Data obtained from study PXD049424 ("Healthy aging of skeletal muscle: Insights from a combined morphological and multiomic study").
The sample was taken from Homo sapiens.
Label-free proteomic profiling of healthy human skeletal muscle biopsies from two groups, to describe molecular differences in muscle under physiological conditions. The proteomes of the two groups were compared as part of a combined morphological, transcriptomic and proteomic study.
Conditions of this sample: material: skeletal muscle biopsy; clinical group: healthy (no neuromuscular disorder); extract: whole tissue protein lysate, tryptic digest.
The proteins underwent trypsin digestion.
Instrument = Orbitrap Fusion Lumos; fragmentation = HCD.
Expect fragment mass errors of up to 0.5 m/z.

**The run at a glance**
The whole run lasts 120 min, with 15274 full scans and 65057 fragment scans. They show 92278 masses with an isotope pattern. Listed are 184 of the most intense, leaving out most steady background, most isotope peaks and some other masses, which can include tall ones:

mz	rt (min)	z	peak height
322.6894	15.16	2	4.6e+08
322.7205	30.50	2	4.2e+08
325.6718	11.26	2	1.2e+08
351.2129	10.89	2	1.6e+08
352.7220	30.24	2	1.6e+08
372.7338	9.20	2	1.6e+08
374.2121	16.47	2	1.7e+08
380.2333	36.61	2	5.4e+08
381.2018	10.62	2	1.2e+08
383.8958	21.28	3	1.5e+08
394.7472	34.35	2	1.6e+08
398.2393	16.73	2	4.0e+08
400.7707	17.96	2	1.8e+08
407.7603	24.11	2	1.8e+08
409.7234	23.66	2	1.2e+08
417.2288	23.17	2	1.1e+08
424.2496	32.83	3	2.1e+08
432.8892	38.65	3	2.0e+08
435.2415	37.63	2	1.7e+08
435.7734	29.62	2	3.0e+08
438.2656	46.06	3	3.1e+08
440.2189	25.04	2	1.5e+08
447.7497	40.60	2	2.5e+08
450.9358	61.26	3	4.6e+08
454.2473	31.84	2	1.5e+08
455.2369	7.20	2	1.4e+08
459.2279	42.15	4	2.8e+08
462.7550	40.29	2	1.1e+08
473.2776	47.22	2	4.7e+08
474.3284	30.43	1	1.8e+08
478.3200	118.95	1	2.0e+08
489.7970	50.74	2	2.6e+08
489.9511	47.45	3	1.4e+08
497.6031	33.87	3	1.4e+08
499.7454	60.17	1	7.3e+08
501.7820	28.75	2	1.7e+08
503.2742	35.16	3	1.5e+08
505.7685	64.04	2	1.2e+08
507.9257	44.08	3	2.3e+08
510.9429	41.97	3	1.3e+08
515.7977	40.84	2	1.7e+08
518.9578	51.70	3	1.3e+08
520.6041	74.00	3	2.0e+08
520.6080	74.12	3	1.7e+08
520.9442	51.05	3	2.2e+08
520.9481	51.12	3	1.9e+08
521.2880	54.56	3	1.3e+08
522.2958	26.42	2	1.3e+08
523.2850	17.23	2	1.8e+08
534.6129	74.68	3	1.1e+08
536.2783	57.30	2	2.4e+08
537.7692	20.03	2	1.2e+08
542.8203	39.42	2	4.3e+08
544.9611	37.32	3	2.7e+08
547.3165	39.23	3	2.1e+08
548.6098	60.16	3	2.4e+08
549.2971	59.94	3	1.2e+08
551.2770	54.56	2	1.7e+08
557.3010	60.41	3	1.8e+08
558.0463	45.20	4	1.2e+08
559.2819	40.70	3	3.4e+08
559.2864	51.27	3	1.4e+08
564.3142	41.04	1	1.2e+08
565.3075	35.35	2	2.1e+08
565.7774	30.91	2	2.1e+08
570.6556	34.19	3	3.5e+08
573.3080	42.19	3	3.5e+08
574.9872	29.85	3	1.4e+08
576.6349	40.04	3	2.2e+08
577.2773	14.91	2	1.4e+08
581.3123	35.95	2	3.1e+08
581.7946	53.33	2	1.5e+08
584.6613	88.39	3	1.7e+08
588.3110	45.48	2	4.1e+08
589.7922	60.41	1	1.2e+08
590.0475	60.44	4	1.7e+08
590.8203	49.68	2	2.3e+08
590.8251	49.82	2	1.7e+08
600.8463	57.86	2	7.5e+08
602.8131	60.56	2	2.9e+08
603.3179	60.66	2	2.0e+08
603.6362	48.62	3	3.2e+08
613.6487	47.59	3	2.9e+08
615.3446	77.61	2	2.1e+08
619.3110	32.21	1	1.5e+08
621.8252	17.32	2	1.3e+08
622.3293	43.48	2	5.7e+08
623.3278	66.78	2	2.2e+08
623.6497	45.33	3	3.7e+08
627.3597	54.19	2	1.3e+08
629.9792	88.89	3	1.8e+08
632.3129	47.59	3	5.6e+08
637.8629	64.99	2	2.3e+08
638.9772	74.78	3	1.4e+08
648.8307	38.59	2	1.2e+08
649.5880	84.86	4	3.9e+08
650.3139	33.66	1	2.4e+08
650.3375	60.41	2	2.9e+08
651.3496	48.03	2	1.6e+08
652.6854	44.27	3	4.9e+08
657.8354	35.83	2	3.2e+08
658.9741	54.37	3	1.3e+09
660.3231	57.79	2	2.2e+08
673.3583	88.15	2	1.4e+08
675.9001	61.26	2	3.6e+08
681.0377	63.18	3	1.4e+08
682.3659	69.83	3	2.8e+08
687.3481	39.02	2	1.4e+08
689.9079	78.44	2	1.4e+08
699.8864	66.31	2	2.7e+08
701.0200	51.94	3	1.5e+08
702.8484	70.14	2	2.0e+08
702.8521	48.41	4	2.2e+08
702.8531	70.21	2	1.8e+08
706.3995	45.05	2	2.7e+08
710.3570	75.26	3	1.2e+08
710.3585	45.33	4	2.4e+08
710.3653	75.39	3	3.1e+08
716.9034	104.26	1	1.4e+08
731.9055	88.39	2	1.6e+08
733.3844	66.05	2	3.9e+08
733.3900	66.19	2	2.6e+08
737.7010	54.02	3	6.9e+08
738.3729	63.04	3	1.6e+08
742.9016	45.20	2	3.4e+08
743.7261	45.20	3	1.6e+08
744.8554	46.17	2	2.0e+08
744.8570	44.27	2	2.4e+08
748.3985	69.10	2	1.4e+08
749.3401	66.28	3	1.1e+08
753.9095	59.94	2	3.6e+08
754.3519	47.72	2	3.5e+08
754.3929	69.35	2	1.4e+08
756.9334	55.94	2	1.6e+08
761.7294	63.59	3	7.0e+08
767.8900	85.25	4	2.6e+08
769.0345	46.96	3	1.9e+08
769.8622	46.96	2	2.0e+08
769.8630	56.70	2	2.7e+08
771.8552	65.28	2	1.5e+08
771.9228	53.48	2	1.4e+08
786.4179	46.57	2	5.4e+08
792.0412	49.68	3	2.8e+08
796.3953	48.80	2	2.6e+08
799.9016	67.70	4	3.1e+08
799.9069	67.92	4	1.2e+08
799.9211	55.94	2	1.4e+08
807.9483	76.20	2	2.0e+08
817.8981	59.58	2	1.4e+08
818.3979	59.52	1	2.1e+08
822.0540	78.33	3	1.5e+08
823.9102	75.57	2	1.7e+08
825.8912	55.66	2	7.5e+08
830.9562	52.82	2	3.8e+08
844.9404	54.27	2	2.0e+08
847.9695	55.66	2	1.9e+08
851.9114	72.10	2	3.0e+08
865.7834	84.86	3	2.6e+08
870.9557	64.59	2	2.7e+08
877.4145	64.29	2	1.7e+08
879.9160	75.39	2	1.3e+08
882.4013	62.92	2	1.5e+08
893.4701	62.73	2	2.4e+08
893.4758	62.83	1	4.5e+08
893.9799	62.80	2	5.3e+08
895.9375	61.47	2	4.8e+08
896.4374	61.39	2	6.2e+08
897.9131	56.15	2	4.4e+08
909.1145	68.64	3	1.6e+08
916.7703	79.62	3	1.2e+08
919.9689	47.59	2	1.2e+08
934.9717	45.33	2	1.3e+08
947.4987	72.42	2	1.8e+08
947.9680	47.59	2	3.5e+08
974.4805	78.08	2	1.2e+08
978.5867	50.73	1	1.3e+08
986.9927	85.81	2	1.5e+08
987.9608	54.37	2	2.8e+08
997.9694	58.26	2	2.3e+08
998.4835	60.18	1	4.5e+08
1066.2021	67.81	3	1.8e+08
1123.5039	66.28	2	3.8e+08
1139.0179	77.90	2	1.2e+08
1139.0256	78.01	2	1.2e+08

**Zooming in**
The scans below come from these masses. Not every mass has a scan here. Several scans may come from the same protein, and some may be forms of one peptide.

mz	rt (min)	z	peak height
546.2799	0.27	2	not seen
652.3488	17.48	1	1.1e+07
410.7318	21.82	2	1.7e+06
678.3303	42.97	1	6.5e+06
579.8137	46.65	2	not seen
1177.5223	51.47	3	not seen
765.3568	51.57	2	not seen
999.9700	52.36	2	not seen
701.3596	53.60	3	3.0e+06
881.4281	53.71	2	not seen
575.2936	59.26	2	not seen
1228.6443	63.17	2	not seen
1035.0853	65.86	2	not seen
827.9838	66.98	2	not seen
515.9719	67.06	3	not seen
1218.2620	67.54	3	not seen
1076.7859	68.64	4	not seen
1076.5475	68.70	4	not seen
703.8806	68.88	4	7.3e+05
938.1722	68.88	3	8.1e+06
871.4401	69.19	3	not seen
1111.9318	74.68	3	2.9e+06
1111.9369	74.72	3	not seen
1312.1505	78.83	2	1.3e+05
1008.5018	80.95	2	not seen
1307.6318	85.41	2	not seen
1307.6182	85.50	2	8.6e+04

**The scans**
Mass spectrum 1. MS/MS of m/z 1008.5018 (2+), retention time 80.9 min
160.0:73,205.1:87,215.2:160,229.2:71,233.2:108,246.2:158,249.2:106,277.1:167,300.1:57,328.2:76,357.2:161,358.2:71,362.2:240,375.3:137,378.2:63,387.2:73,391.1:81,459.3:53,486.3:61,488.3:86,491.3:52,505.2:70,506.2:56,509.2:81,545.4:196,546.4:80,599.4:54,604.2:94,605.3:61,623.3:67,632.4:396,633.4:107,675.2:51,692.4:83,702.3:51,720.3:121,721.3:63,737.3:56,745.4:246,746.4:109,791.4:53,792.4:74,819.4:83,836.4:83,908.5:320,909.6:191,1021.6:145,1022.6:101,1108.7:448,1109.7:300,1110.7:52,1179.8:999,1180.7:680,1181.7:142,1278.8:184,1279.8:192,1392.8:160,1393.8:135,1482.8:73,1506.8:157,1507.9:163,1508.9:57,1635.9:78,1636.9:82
Candidate sequences:
1) MTFENNVASLYLSGIEVK picked at isotope +1 [0.75]
2) something else [0.25]
Protein: Titin (TTN, Q8WZ42), if the peptide is right
Peaks accounted for: 205.1 [a2], 215.2 [b2-H2O], 229.2 [y2-NH3], 233.2 [b2], 246.2 [y2], 357.2 [y3-H2O], 362.2 [b3-H2O], 375.3 [y3], 488.3 [y4], 491.3 [b4-H2O], 509.2 [b4], 545.4 [y5], 546.4 [y5 M+1], 623.3 [b5], 632.4 [y6], 633.4 [y6 M+1], 720.3 [b6-NH3], 721.3 [b6-NH3 M+1], 737.3 [b6], 745.4 [y7], 746.4 [y7 M+1], 819.4 [b7-NH3], 836.4 [b7], 908.5 [y8], 909.6 [y8 M+1], 1021.6 [y9], 1022.6 [y9 M+1], 1108.7 [y10], 1109.7 [y10 M+1], 1179.8 [y11], 1180.7 [y11 M+1], 1278.8 [y12], 1392.8 [y13], 1393.8 [y13 M+1], 1506.8 [y14], 1507.9 [y14 M+1], 1635.9 [y15], 1636.9 [y15 M+1]

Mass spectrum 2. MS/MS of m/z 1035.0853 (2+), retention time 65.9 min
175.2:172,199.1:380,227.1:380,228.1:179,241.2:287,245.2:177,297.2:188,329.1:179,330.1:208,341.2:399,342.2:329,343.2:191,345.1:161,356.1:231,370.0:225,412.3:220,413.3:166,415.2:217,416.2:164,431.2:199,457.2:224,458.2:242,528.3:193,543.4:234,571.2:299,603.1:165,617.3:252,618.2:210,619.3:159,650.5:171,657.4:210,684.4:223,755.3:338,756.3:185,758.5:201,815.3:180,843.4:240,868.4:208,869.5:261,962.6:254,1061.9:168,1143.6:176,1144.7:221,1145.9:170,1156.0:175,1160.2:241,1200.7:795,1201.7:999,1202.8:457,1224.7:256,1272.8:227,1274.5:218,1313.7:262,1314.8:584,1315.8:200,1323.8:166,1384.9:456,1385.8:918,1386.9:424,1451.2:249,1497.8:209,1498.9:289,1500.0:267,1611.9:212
Candidate sequences:
1) KVDDLIALGGQ(deam)TVTLQAAVR [0.75]
2) KVDDLIALGGQTVTLQAAVR picked at isotope +1 [0.10]
3) something else [0.15]
Deamidation and a 13C precursor both add about 1 Da.
Protein: Titin (TTN, Q8WZ42)
Peaks accounted for under the best match: 175.2 [y1], 345.1 [y3], 458.2 [b4], 543.4 [a5], 571.2 [b5], 657.4 [y6], 684.4 [b6], 755.3 [b7], 756.3 [b7 M+1], 758.5 [y7], 868.4 [b8], 1144.7 [y11], 1201.7 [y12], 1202.8 [y12 M+1], 1314.8 [y13], 1315.8 [y13 M+1], 1385.8 [y14], 1386.9 [y14 M+1], 1498.9 [y15], 1500.0 [y15 M+1], 1611.9 [y16]

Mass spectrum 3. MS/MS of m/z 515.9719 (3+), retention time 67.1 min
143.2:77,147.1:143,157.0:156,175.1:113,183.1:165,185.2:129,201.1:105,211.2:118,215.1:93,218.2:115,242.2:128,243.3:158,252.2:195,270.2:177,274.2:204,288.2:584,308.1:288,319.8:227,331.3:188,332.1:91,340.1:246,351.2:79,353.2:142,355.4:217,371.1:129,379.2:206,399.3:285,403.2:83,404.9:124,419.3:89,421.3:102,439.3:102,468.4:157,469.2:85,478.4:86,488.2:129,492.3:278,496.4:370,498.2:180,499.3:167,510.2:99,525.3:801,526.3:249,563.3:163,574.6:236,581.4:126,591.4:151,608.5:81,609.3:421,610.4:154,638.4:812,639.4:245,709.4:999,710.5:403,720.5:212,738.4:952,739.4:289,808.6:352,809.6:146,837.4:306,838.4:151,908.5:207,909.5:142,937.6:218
Candidate sequences:
1) (fo)-KIEPLEVALGHLAK [0.85]
2) something else [0.15]
Protein: Titin (TTN, Q8WZ42)
Peaks accounted for: 147.1 [y1], 157.0 [b1], 218.2 [y2], 242.2 [a2], 252.2 [b2-H2O], 270.2 [b2], 319.8 [y6²⁺], 331.3 [y3], 351.2 [y10³⁺], 355.4 [y7²⁺], 399.3 [b3], 404.9 [y8²⁺], 419.3 [b7²⁺], 468.4 [y4], 496.4 [b4], 510.2 [precursor-H2O³⁺], 525.3 [y5], 526.3 [y5 M+1], 574.6 [y11²⁺], 581.4 [a5], 591.4 [b5-H2O], 608.5 [b11²⁺], 609.3 [b5], 610.4 [b5 M+1], 638.4 [y6], 639.4 [y6 M+1], 709.4 [y7], 710.5 [y7 M+1], 720.5 [b6-H2O], 738.4 [b6], 739.4 [b6 M+1], 808.6 [y8], 809.6 [y8 M+1], 837.4 [b7], 838.4 [b7 M+1], 908.5 [b8], 909.5 [b8 M+1], 937.6 [y9]

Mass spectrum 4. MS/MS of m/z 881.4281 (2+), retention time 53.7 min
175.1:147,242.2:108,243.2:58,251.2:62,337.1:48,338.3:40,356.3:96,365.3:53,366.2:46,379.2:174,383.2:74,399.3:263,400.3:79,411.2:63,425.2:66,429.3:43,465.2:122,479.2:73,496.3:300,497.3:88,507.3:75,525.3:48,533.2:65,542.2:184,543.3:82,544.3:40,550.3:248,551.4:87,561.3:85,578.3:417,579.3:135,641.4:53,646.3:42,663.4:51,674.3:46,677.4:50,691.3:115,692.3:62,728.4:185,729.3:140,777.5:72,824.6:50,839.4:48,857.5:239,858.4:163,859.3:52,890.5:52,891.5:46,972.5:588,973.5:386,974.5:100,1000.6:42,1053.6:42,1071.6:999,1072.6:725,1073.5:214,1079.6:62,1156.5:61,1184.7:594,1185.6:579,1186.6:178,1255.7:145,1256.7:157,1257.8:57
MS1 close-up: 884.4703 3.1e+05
Candidate sequences:
1) IKNC(triox)AIVDESVYGFR [0.90]
Protein: Titin (TTN, Q8WZ42)
Peaks accounted for: 175.1 [y1], 242.2 [b2], 356.3 [b3], 379.2 [y3], 429.3 [y7²⁺], 479.2 [a4], 507.3 [b4], 525.3 [y4-NH3], 542.2 [y4], 543.3 [y4 M+1], 550.3 [a5], 561.3 [b5-NH3 or b10²⁺], 578.3 [b5], 579.3 [b5 M+1], 641.4 [y5], 663.4 [a6], 674.3 [b6-NH3], 691.3 [b6], 692.3 [b6 M+1], 728.4 [y6], 839.4 [y7-H2O], 857.5 [y7], 858.4 [y7 M+1], 972.5 [y8], 973.5 [y8 M+1], 1053.6 [y9-H2O], 1071.6 [y9], 1072.6 [y9 M+1], 1184.7 [y10], 1255.7 [y11]

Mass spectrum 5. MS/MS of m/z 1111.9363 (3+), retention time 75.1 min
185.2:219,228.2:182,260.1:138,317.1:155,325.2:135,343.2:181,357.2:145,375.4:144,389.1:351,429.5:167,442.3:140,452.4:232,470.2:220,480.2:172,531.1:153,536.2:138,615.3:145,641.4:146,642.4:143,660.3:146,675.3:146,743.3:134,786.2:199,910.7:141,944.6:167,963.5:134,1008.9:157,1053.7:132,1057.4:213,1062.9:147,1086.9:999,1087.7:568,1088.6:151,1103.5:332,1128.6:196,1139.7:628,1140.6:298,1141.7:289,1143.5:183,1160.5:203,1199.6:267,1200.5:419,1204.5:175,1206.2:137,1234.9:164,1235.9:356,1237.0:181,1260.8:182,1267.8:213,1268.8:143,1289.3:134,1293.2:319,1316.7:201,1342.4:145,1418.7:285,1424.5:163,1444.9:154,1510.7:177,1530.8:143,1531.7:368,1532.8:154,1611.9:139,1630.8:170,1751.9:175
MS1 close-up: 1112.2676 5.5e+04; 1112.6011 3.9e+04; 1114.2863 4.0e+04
Candidate sequences:
1) SSVTLYVNAPEPPQVLQELQ(deam)PVTVQSGKPAR [0.35]
2) SSVTLYVNAPEPPQVLQELQPVTVQSGKPAR picked at isotope +1 [0.25]
3) SSVTLYVNAPEPPQVLQ(deam)ELQPVTVQSGKPAR [0.10]
4) SSVTLYVNAPEPPQVLQELQPVTVQ(deam)SGKPAR [0.05]
5) something else [0.25]
Protein: Titin (TTN, Q8WZ42), if the peptide is right
Peaks accounted for under the best match: 228.2 [y2-H2O], 325.2 [y3-H2O], 343.2 [y3], 357.2 [b4-H2O], 375.4 [b4], 470.2 [b5-H2O], 615.3 [y6], 743.3 [y7], 1086.9 [y20²⁺], 1139.7 [y11], 1140.6 [y11 M+1], 1143.5 [b11-H2O], 1200.5 [y22²⁺], 1235.9 [y23²⁺], 1293.2 [y24²⁺], 1342.4 [y25²⁺], 1510.7 [y14], 1530.8 [y28²⁺], 1751.9 [y16]

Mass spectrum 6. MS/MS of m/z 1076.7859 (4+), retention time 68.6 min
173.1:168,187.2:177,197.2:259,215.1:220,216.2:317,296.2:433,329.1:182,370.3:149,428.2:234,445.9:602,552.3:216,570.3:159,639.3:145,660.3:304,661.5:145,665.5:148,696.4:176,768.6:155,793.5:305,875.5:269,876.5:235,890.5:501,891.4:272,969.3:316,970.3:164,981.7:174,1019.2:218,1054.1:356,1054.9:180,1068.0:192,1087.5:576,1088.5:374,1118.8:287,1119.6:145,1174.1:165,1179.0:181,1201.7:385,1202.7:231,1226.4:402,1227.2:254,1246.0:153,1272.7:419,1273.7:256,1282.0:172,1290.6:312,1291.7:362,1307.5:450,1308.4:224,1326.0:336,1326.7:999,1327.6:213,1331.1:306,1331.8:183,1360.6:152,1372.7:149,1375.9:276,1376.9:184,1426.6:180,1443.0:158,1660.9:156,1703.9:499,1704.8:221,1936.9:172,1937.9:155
Candidate sequences:
1) LTVAGGAISKPLTDQTVAESQEAVFEC(cam)EVANPDSKGEWLR picked at isotope +1 [0.45]
2) LTVAGGAISKPLTDQTVAESQ(deam)EAVFEC(cam)EVANPDSKGEWLR [0.15]
3) LTVAGGAISKPLTDQTVAESQEAVFEC(cam)EVAN(deam)PDSKGEWLR [0.10]
4) LTVAGGAISKPLTDQ(deam)TVAESQEAVFEC(cam)EVANPDSKGEWLR [0.05]
5) something else [0.25]
Protein: Titin (TTN, Q8WZ42), if the peptide is right
Peaks accounted for under the best match: 187.2 [a2], 197.2 [b2-H2O], 215.1 [b2], 296.2 [b3-H2O], 552.3 [b7-H2O], 570.3 [b7], 660.3 [y5], 661.5 [y5 M+1], 665.5 [b8-H2O], 875.5 [y7], 969.3 [y16²⁺], 1054.1 [y18²⁺], 1087.5 [y9], 1088.5 [y9 M+1], 1118.8 [y19²⁺], 1179.0 [y31³⁺], 1201.7 [y10], 1202.7 [y10 M+1], 1226.4 [y21²⁺], 1272.7 [y11], 1273.7 [y11 M+1], 1290.6 [y22²⁺], 1326.0 [y23²⁺], 1331.1 [y37³⁺], 1375.9 [y24²⁺], 1426.6 [y25²⁺], 1660.9 [y14], 1936.9 [y16], 1937.9 [y16 M+1]

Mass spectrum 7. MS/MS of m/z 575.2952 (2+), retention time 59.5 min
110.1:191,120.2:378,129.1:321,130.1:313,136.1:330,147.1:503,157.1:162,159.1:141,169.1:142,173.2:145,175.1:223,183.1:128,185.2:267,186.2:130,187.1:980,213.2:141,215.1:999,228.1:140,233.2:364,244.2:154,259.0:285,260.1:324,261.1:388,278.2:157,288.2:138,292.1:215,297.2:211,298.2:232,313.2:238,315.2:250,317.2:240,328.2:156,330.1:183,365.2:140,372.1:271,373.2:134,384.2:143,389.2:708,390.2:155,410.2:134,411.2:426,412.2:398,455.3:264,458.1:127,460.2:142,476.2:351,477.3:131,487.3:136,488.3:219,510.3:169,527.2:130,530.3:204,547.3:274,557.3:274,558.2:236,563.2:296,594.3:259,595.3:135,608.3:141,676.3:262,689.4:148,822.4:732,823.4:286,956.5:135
Candidate sequences:
1) DVLPGSAVC(triox)LK [0.90]
Protein: Titin (TTN, Q8WZ42)
Peaks accounted for: 129.1 [y1-H2O], 147.1 [y1], 187.1 [a2], 215.1 [b2], 260.1 [y2], 328.2 [b3], 411.2 [y3], 510.3 [y4], 822.4 [y8], 823.4 [y8 M+1]

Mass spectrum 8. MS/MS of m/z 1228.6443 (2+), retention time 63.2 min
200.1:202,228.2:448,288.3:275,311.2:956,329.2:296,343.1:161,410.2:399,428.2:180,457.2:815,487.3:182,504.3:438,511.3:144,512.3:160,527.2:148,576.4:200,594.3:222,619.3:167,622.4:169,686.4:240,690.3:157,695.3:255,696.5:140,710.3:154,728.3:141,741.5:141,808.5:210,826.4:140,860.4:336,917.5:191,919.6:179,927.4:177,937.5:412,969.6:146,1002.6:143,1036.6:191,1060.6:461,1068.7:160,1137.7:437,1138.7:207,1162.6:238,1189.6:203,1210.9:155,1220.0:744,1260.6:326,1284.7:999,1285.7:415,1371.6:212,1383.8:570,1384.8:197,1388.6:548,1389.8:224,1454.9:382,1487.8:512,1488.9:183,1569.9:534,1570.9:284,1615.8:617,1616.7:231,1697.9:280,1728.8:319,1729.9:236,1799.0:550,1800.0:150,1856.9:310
Candidate sequences:
1) NLTVTETQDAVFTVELTHPNVK [0.90]
Protein: Titin (TTN, Q8WZ42)
Peaks accounted for: 200.1 [a2], 228.2 [b2], 311.2 [b3-H2O], 329.2 [b3], 410.2 [b4-H2O], 428.2 [b4], 457.2 [y4], 511.3 [b5-H2O], 512.3 [b5-NH3], 576.4 [y5-H2O], 594.3 [y5], 695.3 [y6], 741.5 [b7-H2O], 808.5 [y7], 919.6 [y8-H2O], 937.5 [y8], 1002.6 [b9], 1036.6 [y9], 1137.7 [y10], 1138.7 [y10 M+1], 1162.6 [y21-H2O²⁺], 1220.0 [precursor-H2O²⁺], 1284.7 [y11], 1285.7 [y11 M+1], 1383.8 [y12], 1384.8 [y12 M+1], 1454.9 [y13], 1569.9 [y14], 1570.9 [y14 M+1], 1697.9 [y15], 1799.0 [y16], 1800.0 [y16 M+1]

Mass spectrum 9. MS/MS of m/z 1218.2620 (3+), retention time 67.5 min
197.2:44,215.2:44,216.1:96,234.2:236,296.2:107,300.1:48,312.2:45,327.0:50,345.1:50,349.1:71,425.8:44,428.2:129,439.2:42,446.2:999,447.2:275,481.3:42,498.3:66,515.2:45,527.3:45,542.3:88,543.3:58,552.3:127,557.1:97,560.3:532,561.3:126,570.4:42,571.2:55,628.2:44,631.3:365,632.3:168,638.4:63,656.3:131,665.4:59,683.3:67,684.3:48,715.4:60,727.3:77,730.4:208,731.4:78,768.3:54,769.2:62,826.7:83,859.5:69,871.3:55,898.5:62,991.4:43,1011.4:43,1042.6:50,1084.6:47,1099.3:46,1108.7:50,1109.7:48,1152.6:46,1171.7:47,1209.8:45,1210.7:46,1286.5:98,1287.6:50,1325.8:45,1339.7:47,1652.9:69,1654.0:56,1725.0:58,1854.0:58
Candidate sequences:
1) LTVAGGAISKPLTDQTVAESQEAVFEC(triox)EVANPDSK [0.85]
2) something else [0.15]
Protein: Titin (TTN, Q8WZ42)
Peaks accounted for: 197.2 [b2-H2O], 215.2 [b2], 216.1 [y2-H2O], 234.2 [y2], 296.2 [b3-H2O], 349.1 [y3], 428.2 [y4-H2O], 446.2 [y4], 447.2 [y4 M+1], 481.3 [b6-H2O], 498.3 [b11²⁺], 542.3 [a7 or y5-H2O], 552.3 [b7-H2O], 560.3 [y5], 561.3 [y5 M+1], 570.4 [b7], 631.3 [y6], 632.3 [y6 M+1], 665.4 [b8-H2O], 683.3 [b8], 730.4 [y7], 731.4 [y7 M+1], 826.7 [b17²⁺], 859.5 [y8], 898.5 [b10], 1099.3 [b22²⁺], 1108.7 [b12], 1209.8 [b13], 1286.5 [y11], 1287.6 [y11 M+1], 1652.9 [b17], 1654.0 [b17 M+1]

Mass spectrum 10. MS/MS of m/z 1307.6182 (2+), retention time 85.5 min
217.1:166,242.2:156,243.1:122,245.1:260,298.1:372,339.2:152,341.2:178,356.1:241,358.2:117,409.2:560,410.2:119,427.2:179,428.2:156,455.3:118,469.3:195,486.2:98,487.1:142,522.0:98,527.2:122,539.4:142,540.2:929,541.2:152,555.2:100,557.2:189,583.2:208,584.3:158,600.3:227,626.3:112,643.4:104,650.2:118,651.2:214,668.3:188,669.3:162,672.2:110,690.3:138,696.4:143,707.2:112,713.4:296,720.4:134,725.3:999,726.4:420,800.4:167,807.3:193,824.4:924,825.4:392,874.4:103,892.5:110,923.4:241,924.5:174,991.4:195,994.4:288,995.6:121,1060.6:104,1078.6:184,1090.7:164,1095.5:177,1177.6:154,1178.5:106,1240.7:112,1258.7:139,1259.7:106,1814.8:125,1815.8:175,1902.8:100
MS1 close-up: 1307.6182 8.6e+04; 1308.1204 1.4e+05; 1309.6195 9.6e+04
Candidate sequences:
1) LMLQNISPSDAGEYTAVVGQLEC(triox)K [0.90]
Protein: Titin (TTN, Q8WZ42)
Peaks accounted for: 217.1 [a2], 245.1 [b2], 298.1 [y2], 341.2 [b3-NH3], 358.2 [b3], 409.2 [y3-H2O], 410.2 [y3-H2O M+1], 427.2 [y3], 469.3 [b4-NH3], 486.2 [b4], 540.2 [y4], 541.2 [y4 M+1], 583.2 [b5-NH3], 600.3 [b5], 650.2 [y5-H2O], 651.2 [y5-NH3], 668.3 [y5], 696.4 [b6-NH3], 707.2 [y6-H2O], 713.4 [b6], 725.3 [y6], 726.4 [y6 M+1], 800.4 [b7], 824.4 [y7], 825.4 [y7 M+1], 923.4 [y8], 924.5 [y8 M+1], 994.4 [y9], 995.6 [y9 M+1], 1078.6 [y10-NH3], 1095.5 [y10], 1258.7 [y11], 1259.7 [y11 M+1], 1814.8 [y17], 1815.8 [y17 M+1]

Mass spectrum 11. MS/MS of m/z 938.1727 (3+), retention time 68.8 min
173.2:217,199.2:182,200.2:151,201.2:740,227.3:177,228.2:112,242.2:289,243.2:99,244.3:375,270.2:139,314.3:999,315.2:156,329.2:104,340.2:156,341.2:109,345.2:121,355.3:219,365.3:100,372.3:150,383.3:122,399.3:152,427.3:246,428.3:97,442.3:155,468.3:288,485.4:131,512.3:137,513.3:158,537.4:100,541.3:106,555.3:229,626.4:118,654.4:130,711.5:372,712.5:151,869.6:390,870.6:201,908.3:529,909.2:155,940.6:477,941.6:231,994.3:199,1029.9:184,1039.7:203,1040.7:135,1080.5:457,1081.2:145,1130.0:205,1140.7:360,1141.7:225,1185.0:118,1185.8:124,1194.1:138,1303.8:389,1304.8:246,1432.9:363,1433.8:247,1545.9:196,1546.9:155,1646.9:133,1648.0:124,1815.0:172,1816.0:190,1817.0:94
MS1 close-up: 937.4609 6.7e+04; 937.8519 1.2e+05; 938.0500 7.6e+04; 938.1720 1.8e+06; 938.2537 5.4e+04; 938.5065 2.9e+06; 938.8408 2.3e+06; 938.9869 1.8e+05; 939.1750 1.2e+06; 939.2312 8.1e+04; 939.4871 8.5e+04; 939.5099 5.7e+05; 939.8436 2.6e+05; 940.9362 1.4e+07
Candidate sequences:
1) AELIQVTAGDPATLEYTVAGTPELKPK [0.99]
Protein: Titin (TTN, Q8WZ42)
Peaks accounted for: 173.2 [a2], 201.2 [b2], 227.3 [y2-NH3], 244.3 [y2], 314.3 [b3], 355.3 [y3-NH3], 372.3 [y3], 399.3 [a4], 427.3 [b4], 428.3 [b4 M+1], 442.3 [b9²⁺], 468.3 [y4-NH3], 485.4 [y4], 537.4 [b5-H2O], 555.3 [b5], 626.4 [a6], 654.4 [b6], 711.5 [y6], 712.5 [y6 M+1], 869.6 [y8], 870.6 [y8 M+1], 908.3 [y17²⁺], 940.6 [y9], 941.6 [y9 M+1], 994.3 [y19²⁺], 1029.9 [y20²⁺], 1039.7 [y10], 1040.7 [y10 M+1], 1080.5 [y21²⁺], 1130.0 [y22²⁺], 1140.7 [y11], 1141.7 [y11 M+1], 1194.1 [y23²⁺], 1303.8 [y12], 1304.8 [y12 M+1], 1432.9 [y13], 1433.8 [y13 M+1], 1545.9 [y14], 1546.9 [y14 M+1], 1646.9 [y15], 1648.0 [y15 M+1], 1815.0 [y17], 1816.0 [y17 M+1]

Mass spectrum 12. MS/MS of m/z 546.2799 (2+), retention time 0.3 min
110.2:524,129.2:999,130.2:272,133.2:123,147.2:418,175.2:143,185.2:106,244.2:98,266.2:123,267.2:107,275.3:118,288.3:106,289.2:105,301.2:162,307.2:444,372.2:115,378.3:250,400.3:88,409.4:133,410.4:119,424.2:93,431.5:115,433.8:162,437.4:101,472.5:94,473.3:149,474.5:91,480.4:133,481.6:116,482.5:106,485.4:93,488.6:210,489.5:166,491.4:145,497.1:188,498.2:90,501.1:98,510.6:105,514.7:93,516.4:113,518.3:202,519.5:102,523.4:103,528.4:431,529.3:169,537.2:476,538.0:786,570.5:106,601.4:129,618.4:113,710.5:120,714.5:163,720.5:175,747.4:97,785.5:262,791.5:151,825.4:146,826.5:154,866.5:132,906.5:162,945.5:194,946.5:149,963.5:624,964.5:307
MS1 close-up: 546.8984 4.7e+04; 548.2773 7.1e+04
Candidate sequences:
1) KGDATQLAC(cam)K [0.99]
Protein: Titin (TTN, Q8WZ42)
Peaks accounted for: 129.2 [y1-H2O], 147.2 [y1], 301.2 [b3], 307.2 [y2], 372.2 [b4], 378.3 [y3], 473.3 [b5 or y4-H2O], 491.4 [y4], 537.2 [precursor-H2O²⁺], 601.4 [b6], 714.5 [b7], 720.5 [y6], 785.5 [b8], 791.5 [y7], 906.5 [y8], 945.5 [b9], 963.5 [y9], 964.5 [y9 M+1]

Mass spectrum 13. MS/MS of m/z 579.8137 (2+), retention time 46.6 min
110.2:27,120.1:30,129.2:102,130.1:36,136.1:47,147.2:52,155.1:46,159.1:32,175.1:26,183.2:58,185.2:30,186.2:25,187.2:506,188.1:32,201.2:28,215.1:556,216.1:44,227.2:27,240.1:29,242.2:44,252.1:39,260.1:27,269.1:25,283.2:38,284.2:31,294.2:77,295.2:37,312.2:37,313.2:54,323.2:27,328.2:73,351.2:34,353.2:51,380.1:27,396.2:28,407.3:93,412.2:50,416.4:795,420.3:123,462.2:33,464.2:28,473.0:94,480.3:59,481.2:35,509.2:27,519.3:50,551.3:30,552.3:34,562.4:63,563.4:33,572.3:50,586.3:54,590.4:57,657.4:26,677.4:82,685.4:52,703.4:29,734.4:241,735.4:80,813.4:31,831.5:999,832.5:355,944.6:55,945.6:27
Relative to scan 7, the neutral mass is about 9.04 Da heavier. Recurring here: that scan's b2, b3, y1 and y2. Shifted by that mass: that scan's y3 to 420.3, y4 to 519.3, y8 to 831.5.
Candidate sequences:
1) DVLPGSAVC(cam)LK [0.99]
Protein: Titin (TTN, Q8WZ42)
Peaks accounted for: 129.2 [y1-H2O], 147.2 [y1], 187.2 [a2], 215.1 [b2], 242.2 [y2-H2O], 260.1 [y2], 328.2 [b3], 407.3 [b4-H2O or y8-H2O²⁺], 416.4 [y8²⁺], 420.3 [y3], 473.0 [y9²⁺], 519.3 [y4], 551.3 [b6-H2O], 590.4 [y5], 677.4 [y6], 734.4 [y7], 735.4 [y7 M+1], 813.4 [y8-H2O], 831.5 [y8], 832.5 [y8 M+1], 944.6 [y9], 945.6 [y9 M+1]

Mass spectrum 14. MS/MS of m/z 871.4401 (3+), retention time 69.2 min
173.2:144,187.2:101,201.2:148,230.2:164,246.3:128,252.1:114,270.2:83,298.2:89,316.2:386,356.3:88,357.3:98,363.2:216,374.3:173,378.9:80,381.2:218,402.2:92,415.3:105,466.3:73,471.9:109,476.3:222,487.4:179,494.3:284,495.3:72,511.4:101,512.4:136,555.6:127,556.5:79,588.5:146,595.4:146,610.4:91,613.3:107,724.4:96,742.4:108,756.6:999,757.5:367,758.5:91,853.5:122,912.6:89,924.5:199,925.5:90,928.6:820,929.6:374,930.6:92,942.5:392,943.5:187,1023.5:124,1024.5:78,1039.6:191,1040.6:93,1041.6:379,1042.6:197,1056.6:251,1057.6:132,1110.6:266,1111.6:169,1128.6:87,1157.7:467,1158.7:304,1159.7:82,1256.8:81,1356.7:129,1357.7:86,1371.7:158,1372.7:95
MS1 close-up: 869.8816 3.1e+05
Candidate sequences:
1) EPATITEEAVSIDVTQGDPATLQVK [0.90]
Protein: Titin (TTN, Q8WZ42)
Peaks accounted for: 246.3 [y2], 270.2 [a3], 298.2 [b3], 356.3 [y3-H2O], 357.3 [y3-NH3], 374.3 [y3], 378.9 [y7²⁺], 381.2 [b4-H2O], 487.4 [y4], 494.3 [b5-H2O], 495.3 [b5-H2O M+1], 512.4 [b5], 588.5 [y5], 595.4 [b6-H2O], 613.3 [b6], 724.4 [b7-H2O], 742.4 [b7], 756.6 [y7], 757.5 [y7 M+1], 853.5 [b8-H2O or y8-H2O], 924.5 [b9-H2O], 925.5 [b9-H2O M+1], 928.6 [y9], 929.6 [y9 M+1], 942.5 [b9], 943.5 [b9 M+1], 1023.5 [b10-H2O], 1024.5 [b10-H2O M+1], 1039.6 [y10-NH3], 1040.6 [y10-NH3 M+1], 1041.6 [b10], 1042.6 [b10 M+1], 1056.6 [y10], 1057.6 [y10 M+1], 1110.6 [b11-H2O], 1111.6 [b11-H2O M+1], 1128.6 [b11], 1157.7 [y11], 1158.7 [y11 M+1], 1256.8 [y12], 1356.7 [b13], 1357.7 [b13 M+1], 1371.7 [y13], 1372.7 [y13 M+1]

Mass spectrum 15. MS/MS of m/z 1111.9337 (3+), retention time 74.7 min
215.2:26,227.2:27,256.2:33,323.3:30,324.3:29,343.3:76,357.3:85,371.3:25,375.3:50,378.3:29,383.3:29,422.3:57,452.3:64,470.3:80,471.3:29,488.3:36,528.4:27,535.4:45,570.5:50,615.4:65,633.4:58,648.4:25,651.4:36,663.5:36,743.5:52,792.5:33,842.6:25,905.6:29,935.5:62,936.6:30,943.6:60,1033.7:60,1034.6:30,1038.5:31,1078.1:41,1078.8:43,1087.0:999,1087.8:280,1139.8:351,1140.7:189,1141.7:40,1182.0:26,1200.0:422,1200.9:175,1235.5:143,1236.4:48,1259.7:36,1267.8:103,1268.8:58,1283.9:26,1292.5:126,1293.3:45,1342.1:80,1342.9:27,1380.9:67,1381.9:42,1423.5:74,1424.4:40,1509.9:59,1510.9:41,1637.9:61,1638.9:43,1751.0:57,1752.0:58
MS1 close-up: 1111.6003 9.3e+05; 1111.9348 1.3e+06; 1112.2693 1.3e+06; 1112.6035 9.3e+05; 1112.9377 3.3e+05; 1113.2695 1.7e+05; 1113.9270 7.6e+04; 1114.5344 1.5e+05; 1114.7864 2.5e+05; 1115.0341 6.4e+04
Candidate sequences:
1) SSVTLYVNAPEPPQ(deam)VLQELQPVTVQSGKPAR [0.45]
2) SSVTLYVNAPEPPQVLQELQ(deam)PVTVQSGKPAR [0.20]
3) SSVTLYVNAPEPPQVLQ(deam)ELQPVTVQSGKPAR [0.15]
4) something else [0.20]
The peaks do not settle the modification site.
Protein: Titin (TTN, Q8WZ42)
Peaks accounted for under the best match: 256.2 [b3-H2O], 343.3 [y3], 357.3 [b4-H2O], 375.3 [b4], 470.3 [b5-H2O], 488.3 [b5], 528.4 [y5], 570.5 [y11²⁺], 615.4 [y6], 633.4 [b6-H2O], 651.4 [b6], 743.5 [y7], 792.5 [b15²⁺], 842.6 [y8], 935.5 [b9], 936.6 [b9 M+1], 943.6 [y9], 1087.0 [y20²⁺], 1139.8 [y11], 1140.7 [y11 M+1], 1200.0 [y22²⁺], 1235.5 [y23²⁺], 1267.8 [y12], 1268.8 [y12 M+1], 1292.5 [y24²⁺], 1342.1 [y25²⁺], 1380.9 [y13], 1381.9 [y13 M+1], 1509.9 [y14], 1510.9 [y14 M+1], 1637.9 [y15], 1638.9 [y15 M+1], 1751.0 [y16], 1752.0 [y16 M+1]

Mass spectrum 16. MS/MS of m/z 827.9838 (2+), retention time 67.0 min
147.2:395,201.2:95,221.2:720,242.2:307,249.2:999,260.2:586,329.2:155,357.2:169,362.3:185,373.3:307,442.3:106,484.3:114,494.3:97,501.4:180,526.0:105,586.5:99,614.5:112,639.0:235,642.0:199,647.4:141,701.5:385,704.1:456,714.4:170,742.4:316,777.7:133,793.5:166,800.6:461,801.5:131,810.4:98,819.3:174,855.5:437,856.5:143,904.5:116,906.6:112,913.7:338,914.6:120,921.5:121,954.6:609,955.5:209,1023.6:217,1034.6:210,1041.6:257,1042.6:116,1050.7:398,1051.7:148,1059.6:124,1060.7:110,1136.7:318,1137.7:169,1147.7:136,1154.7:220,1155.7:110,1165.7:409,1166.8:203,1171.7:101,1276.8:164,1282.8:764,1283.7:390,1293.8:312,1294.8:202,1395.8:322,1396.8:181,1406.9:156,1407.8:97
Candidate sequences:
1) TFIQDHLVSLQILK [0.99]
Protein: Titin (TTN, Q8WZ42)
Peaks accounted for: 147.2 [y1], 221.2 [a2], 242.2 [y2-H2O], 249.2 [b2], 260.2 [y2], 362.3 [b3], 373.3 [y3], 484.3 [y4-NH3], 501.4 [y4], 526.0 [y9²⁺], 614.5 [y5], 642.0 [b11²⁺], 647.4 [y11²⁺], 701.5 [y6], 704.1 [y12²⁺], 714.4 [a6], 742.4 [b6], 777.7 [y13²⁺], 800.6 [y7], 801.5 [y7 M+1], 819.3 [precursor-H2O²⁺], 855.5 [b7], 856.5 [b7 M+1], 913.7 [y8], 914.6 [y8 M+1], 954.6 [b8], 955.5 [b8 M+1], 1023.6 [b9-H2O], 1041.6 [b9], 1042.6 [b9 M+1], 1050.7 [y9], 1051.7 [y9 M+1], 1136.7 [b10-H2O], 1147.7 [y10-H2O], 1154.7 [b10], 1155.7 [b10 M+1], 1165.7 [y10], 1166.8 [y10 M+1], 1276.8 [y11-NH3], 1282.8 [b11], 1283.7 [b11 M+1], 1293.8 [y11], 1294.8 [y11 M+1], 1395.8 [b12], 1396.8 [b12 M+1], 1406.9 [y12], 1407.8 [y12 M+1]

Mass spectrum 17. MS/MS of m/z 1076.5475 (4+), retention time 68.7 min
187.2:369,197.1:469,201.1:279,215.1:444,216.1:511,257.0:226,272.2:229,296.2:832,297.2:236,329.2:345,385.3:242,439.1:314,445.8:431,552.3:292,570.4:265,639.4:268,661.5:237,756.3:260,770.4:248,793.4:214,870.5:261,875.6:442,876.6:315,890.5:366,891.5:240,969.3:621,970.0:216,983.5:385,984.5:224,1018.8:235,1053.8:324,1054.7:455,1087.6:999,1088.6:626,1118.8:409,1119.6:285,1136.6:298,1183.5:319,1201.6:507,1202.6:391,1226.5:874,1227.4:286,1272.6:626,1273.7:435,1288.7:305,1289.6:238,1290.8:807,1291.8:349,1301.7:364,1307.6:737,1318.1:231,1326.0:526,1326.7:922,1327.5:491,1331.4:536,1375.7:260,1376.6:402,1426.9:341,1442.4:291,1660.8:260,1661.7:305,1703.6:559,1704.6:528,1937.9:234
Candidate sequences:
1) LTVAGGAISKPLTDQTVAESQEAVFEC(cam)EVANPDSKGEWLR [0.90]
Protein: Titin (TTN, Q8WZ42)
Peaks accounted for: 187.2 [a2], 197.1 [b2-H2O], 215.1 [b2], 296.2 [b3-H2O], 385.3 [b4], 552.3 [b7-H2O], 570.4 [b7], 770.4 [b9], 870.5 [a10], 875.6 [y7], 876.6 [y7 M+1], 1018.8 [y17²⁺], 1087.6 [y9], 1088.6 [y9 M+1], 1118.8 [y19²⁺], 1201.6 [y10], 1202.6 [y10 M+1], 1226.5 [y21²⁺], 1272.6 [y11], 1273.7 [y11 M+1], 1290.8 [y22²⁺], 1326.0 [y23²⁺], 1375.7 [y24²⁺], 1660.8 [y14], 1661.7 [y14 M+1], 1703.6 [y30²⁺]

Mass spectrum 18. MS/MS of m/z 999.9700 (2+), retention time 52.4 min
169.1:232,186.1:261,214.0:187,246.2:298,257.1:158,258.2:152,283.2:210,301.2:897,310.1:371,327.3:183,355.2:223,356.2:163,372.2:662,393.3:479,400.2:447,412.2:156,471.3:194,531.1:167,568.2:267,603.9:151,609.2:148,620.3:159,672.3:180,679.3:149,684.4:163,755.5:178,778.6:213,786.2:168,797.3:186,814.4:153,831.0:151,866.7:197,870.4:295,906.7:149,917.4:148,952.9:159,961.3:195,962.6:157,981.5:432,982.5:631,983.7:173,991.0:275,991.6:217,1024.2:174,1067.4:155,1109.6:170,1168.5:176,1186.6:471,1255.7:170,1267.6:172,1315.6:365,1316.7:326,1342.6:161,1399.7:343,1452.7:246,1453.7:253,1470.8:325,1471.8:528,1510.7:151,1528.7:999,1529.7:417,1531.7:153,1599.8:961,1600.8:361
Candidate sequences:
1) VSNVAGGVEC(gsh)SANLFVK [0.90]
Protein: Titin (TTN, Q8WZ42)
Peaks accounted for: 169.1 [b2-H2O], 246.2 [y2], 283.2 [b3-H2O], 301.2 [b3], 393.3 [y3], 400.2 [b4], 471.3 [b5], 568.2 [b7-NH3], 620.3 [y5], 684.4 [b8], 778.6 [y7], 991.0 [precursor-H2O²⁺], 1168.5 [y8-H2O], 1186.6 [y8], 1315.6 [y9], 1316.7 [y9 M+1], 1453.7 [y11-H2O], 1471.8 [y11], 1510.7 [y12-H2O], 1528.7 [y12], 1529.7 [y12 M+1], 1599.8 [y13], 1600.8 [y13 M+1]

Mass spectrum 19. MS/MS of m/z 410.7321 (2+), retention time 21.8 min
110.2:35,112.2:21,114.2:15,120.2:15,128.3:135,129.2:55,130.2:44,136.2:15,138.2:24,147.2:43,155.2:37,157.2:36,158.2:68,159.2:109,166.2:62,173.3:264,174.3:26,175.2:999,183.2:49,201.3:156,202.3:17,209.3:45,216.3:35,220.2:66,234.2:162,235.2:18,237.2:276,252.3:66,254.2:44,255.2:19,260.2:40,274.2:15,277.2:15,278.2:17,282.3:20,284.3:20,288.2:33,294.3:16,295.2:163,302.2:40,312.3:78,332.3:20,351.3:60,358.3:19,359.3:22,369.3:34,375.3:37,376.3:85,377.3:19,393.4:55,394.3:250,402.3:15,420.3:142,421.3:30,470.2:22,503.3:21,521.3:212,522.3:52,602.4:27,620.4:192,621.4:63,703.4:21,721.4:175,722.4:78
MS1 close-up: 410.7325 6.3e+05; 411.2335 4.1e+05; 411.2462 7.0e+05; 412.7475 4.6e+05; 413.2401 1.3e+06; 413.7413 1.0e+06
Candidate sequences:
1) VTVTWSK [0.99]
Protein: Titin (TTN, Q8WZ42)
Peaks accounted for: 147.2 [y1], 159.2 [immonium W], 173.3 [a2], 183.2 [b2-H2O], 201.3 [b2], 216.3 [y2-H2O], 234.2 [y2], 282.3 [b3-H2O], 420.3 [y3], 421.3 [y3 M+1], 503.3 [y4-H2O], 521.3 [y4], 522.3 [y4 M+1], 602.4 [y5-H2O], 620.4 [y5], 621.4 [y5 M+1], 703.4 [y6-H2O], 721.4 [y6], 722.4 [y6 M+1]

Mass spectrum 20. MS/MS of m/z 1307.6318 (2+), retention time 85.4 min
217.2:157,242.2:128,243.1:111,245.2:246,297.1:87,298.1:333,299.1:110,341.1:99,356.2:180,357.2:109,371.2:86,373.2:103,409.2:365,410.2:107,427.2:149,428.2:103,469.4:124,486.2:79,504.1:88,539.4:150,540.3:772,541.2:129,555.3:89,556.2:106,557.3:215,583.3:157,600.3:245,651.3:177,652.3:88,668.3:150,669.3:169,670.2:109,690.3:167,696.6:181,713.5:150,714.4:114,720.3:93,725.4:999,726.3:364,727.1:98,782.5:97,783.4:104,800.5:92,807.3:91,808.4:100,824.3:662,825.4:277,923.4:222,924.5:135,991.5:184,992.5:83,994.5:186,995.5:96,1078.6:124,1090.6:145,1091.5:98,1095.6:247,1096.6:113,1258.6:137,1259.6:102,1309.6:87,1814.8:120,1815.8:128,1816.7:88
The same precursor as scan 10 and at about the same time. Recurring here: scan 10's y5, y6, y7, y8, y9, y10, y11 and y17.
Candidate sequences:
1) LMLQNISPSDAGEYTAVVGQLEC(triox)K [0.90]
Protein: Titin (TTN, Q8WZ42)
Peaks accounted for: 217.2 [a2], 245.2 [b2], 298.1 [y2], 409.2 [y3-H2O], 427.2 [y3], 469.4 [b4-NH3], 486.2 [b4], 540.3 [y4], 541.2 [y4 M+1], 583.3 [b5-NH3], 600.3 [b5], 651.3 [y5-NH3], 652.3 [y5-NH3 M+1], 668.3 [y5], 713.5 [b6], 725.4 [y6], 726.3 [y6 M+1], 782.5 [b7-H2O], 783.4 [b7-NH3], 800.5 [b7], 824.3 [y7], 825.4 [y7 M+1], 923.4 [y8], 924.5 [y8 M+1], 994.5 [y9], 995.5 [y9 M+1], 1078.6 [y10-NH3], 1095.6 [y10], 1096.6 [y10 M+1], 1258.6 [y11], 1259.6 [y11 M+1], 1814.8 [y17], 1815.8 [y17 M+1]

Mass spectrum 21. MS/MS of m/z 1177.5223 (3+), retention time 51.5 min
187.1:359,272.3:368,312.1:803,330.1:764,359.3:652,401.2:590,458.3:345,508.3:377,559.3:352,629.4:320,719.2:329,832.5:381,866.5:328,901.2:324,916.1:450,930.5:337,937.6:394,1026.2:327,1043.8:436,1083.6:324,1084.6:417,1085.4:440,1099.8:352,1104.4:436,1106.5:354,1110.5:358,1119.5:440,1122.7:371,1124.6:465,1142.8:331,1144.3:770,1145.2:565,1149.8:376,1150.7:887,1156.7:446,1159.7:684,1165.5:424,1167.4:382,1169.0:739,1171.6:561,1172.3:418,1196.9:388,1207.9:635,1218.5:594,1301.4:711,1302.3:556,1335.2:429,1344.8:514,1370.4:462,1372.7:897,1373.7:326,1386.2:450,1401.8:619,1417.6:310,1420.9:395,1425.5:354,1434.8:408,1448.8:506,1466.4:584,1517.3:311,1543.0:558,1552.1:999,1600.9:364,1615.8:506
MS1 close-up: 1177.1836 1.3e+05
Candidate sequences:
1) LTDVGIEDSGEYM(ox)C(cam)EAQNEAGSDHC(cam)SSIVIVK picked at isotope +1 [0.85]
2) something else [0.15]
Protein: Titin (TTN, Q8WZ42)
Peaks accounted for: 187.1 [a2], 330.1 [b3], 359.3 [y3], 458.3 [y4], 930.5 [b9], 1207.9 [y21²⁺], 1372.7 [y13], 1373.7 [y13 M+1], 1401.8 [y25²⁺], 1466.4 [y26²⁺], 1600.9 [y29²⁺], 1615.8 [y15]

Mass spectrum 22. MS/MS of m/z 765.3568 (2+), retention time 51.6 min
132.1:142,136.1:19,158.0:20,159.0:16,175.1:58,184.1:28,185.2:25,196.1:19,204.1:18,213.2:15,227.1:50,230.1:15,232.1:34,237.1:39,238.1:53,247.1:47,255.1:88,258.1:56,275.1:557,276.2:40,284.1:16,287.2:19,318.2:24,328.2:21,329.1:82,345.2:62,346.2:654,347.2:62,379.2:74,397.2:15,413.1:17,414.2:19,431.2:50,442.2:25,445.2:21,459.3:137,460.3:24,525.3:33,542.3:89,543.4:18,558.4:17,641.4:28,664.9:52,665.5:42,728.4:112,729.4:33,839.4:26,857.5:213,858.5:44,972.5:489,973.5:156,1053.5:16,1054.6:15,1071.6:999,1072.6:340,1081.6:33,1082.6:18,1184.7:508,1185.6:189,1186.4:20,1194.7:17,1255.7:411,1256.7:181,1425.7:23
Relative to scan 4, the neutral mass is about 232.14 Da lighter. Recurring here: scan 4's y4, y5, y6, y7, y8, y9, y10 and y11. Moved by the same mass: scan 4's b4 to 275.1 (b2 here), b5 to 346.2 (b3 here), b6 to 459.3 (b4 here).
Candidate sequences:
1) NC(cam)AIVDESVYGFR [0.99]
Protein: Titin (TTN, Q8WZ42)
Peaks accounted for: 136.1 [immonium Y], 175.1 [y1], 247.1 [a2], 258.1 [b2-NH3], 275.1 [b2], 318.2 [a3], 328.2 [b3-H2O], 329.1 [b3-NH3], 346.2 [b3], 379.2 [y3], 431.2 [a4], 442.2 [b4-NH3], 459.3 [b4], 460.3 [b4 M+1], 525.3 [y4-NH3], 542.3 [y4], 543.4 [y4 M+1], 558.4 [b5], 641.4 [y5], 728.4 [y6], 729.4 [y6 M+1], 839.4 [y7-H2O], 857.5 [y7], 858.5 [y7 M+1], 972.5 [y8], 973.5 [y8 M+1], 1071.6 [y9], 1072.6 [y9 M+1], 1184.7 [y10], 1185.6 [y10 M+1], 1255.7 [y11], 1256.7 [y11 M+1]

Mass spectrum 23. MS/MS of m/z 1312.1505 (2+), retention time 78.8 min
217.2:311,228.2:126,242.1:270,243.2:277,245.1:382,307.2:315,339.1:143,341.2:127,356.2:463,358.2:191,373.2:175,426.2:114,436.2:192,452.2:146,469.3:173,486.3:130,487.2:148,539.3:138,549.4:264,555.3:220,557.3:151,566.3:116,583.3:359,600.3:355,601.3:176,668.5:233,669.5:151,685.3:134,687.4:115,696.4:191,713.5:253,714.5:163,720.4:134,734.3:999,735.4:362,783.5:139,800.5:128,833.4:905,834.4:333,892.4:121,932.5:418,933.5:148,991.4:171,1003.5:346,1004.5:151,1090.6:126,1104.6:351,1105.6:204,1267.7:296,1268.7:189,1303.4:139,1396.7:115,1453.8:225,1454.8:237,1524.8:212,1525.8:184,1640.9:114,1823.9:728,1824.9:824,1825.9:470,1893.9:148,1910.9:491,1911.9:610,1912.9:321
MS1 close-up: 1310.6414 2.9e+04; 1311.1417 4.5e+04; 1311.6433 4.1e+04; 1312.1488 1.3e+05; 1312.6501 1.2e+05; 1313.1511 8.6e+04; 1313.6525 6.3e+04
Relative to scan 20, this peptide measures about 9.04 Da heavier. Recurring here: that scan's b2, b4, b5, b6 and b7. Moved by the same mass: scan 20's y2 to 307.2, y3 to 436.2, y4 to 549.4, y6 to 734.3, y7 to 833.4.
Candidate sequences:
1) LMLQNISPSDAGEYTAVVGQLEC(cam)K [0.90]
Protein: Titin (TTN, Q8WZ42)
Peaks accounted for: 217.2 [a2], 245.1 [b2], 307.2 [y2], 341.2 [b3-NH3], 358.2 [b3], 436.2 [y3], 469.3 [b4-NH3], 486.3 [b4], 549.4 [y4], 583.3 [b5-NH3], 600.3 [b5], 601.3 [b5 M+1], 685.3 [a6], 696.4 [b6-NH3], 713.5 [b6], 734.3 [y6], 735.4 [y6 M+1], 783.5 [b7-NH3], 800.5 [b7], 833.4 [y7], 834.4 [y7 M+1], 932.5 [y8], 933.5 [y8 M+1], 1003.5 [y9], 1004.5 [y9 M+1], 1104.6 [y10], 1105.6 [y10 M+1], 1267.7 [y11], 1268.7 [y11 M+1], 1303.4 [precursor-H2O²⁺], 1396.7 [y12], 1453.8 [y13], 1454.8 [y13 M+1], 1524.8 [y14], 1525.8 [y14 M+1], 1823.9 [y17], 1824.9 [y17 M+1], 1893.9 [y18-NH3], 1910.9 [y18], 1911.9 [y18 M+1]

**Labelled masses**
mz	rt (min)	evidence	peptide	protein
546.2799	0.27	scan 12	KGDATQLAC(cam)K	TTN
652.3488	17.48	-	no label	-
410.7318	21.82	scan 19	VTVTWSK	TTN
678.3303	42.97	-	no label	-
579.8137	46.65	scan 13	DVLPGSAVC(cam)LK	TTN
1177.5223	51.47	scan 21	LTDVGIEDSGEYM(ox)C(cam)EAQNEAGSDHC(cam)SSIVIVK picked at isotope +1	TTN
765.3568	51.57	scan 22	NC(cam)AIVDESVYGFR	TTN
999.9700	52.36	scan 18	VSNVAGGVEC(gsh)SANLFVK	TTN
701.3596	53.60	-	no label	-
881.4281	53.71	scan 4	IKNC(triox)AIVDESVYGFR	TTN
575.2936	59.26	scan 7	DVLPGSAVC(triox)LK	TTN
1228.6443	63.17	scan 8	NLTVTETQDAVFTVELTHPNVK	TTN
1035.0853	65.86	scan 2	KVDDLIALGGQ(deam)TVTLQAAVR (uncertain)	TTN
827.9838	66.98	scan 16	TFIQDHLVSLQILK	TTN
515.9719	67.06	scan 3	(fo)-KIEPLEVALGHLAK	TTN
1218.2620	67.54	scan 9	LTVAGGAISKPLTDQTVAESQEAVFEC(triox)EVANPDSK	TTN
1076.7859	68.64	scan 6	LTVAGGAISKPLTDQTVAESQEAVFEC(cam)EVANPDSKGEWLR picked at isotope +1 (only a guess)	TTN, if the peptide is right
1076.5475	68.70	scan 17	LTVAGGAISKPLTDQTVAESQEAVFEC(cam)EVANPDSKGEWLR	TTN
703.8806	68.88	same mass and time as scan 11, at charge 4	AELIQVTAGDPATLEYTVAGTPELKPK	TTN
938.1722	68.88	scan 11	AELIQVTAGDPATLEYTVAGTPELKPK	TTN
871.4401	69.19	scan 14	EPATITEEAVSIDVTQGDPATLQVK	TTN
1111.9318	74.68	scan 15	SSVTLYVNAPEPPQ(deam)VLQELQPVTVQSGKPAR (site uncertain)	TTN
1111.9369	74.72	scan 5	SSVTLYVNAPEPPQVLQELQ(deam)PVTVQSGKPAR (only a guess)	TTN, if the peptide is right
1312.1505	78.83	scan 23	LMLQNISPSDAGEYTAVVGQLEC(cam)K	TTN
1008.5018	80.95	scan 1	MTFENNVASLYLSGIEVK picked at isotope +1 (uncertain)	TTN, if the peptide is right
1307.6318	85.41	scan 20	LMLQNISPSDAGEYTAVVGQLEC(triox)K	TTN
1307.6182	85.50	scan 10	LMLQNISPSDAGEYTAVVGQLEC(triox)K	TTN

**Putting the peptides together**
- Scans 2, 3, 4, 7, 8, 9, 10, 11, 12, 13, 14, 15, 16, 17, 18, 19, 20, 21, 22 and 23: 17 peptides of Titin (TTN, Q8WZ42). These scans cover residues 2615-2654, 2715-2736, 2766-2780, 2851-2874, 3227-3257, 4388-4401, 4600-4606, 4856-4875, 4950-4976, 5143-5153, 5207-5223, 5240-5249, 5286-5317, 5368-5381 and 5504-5528 of its 34350 residues. Scans 1, 5 and 6 may belong here too.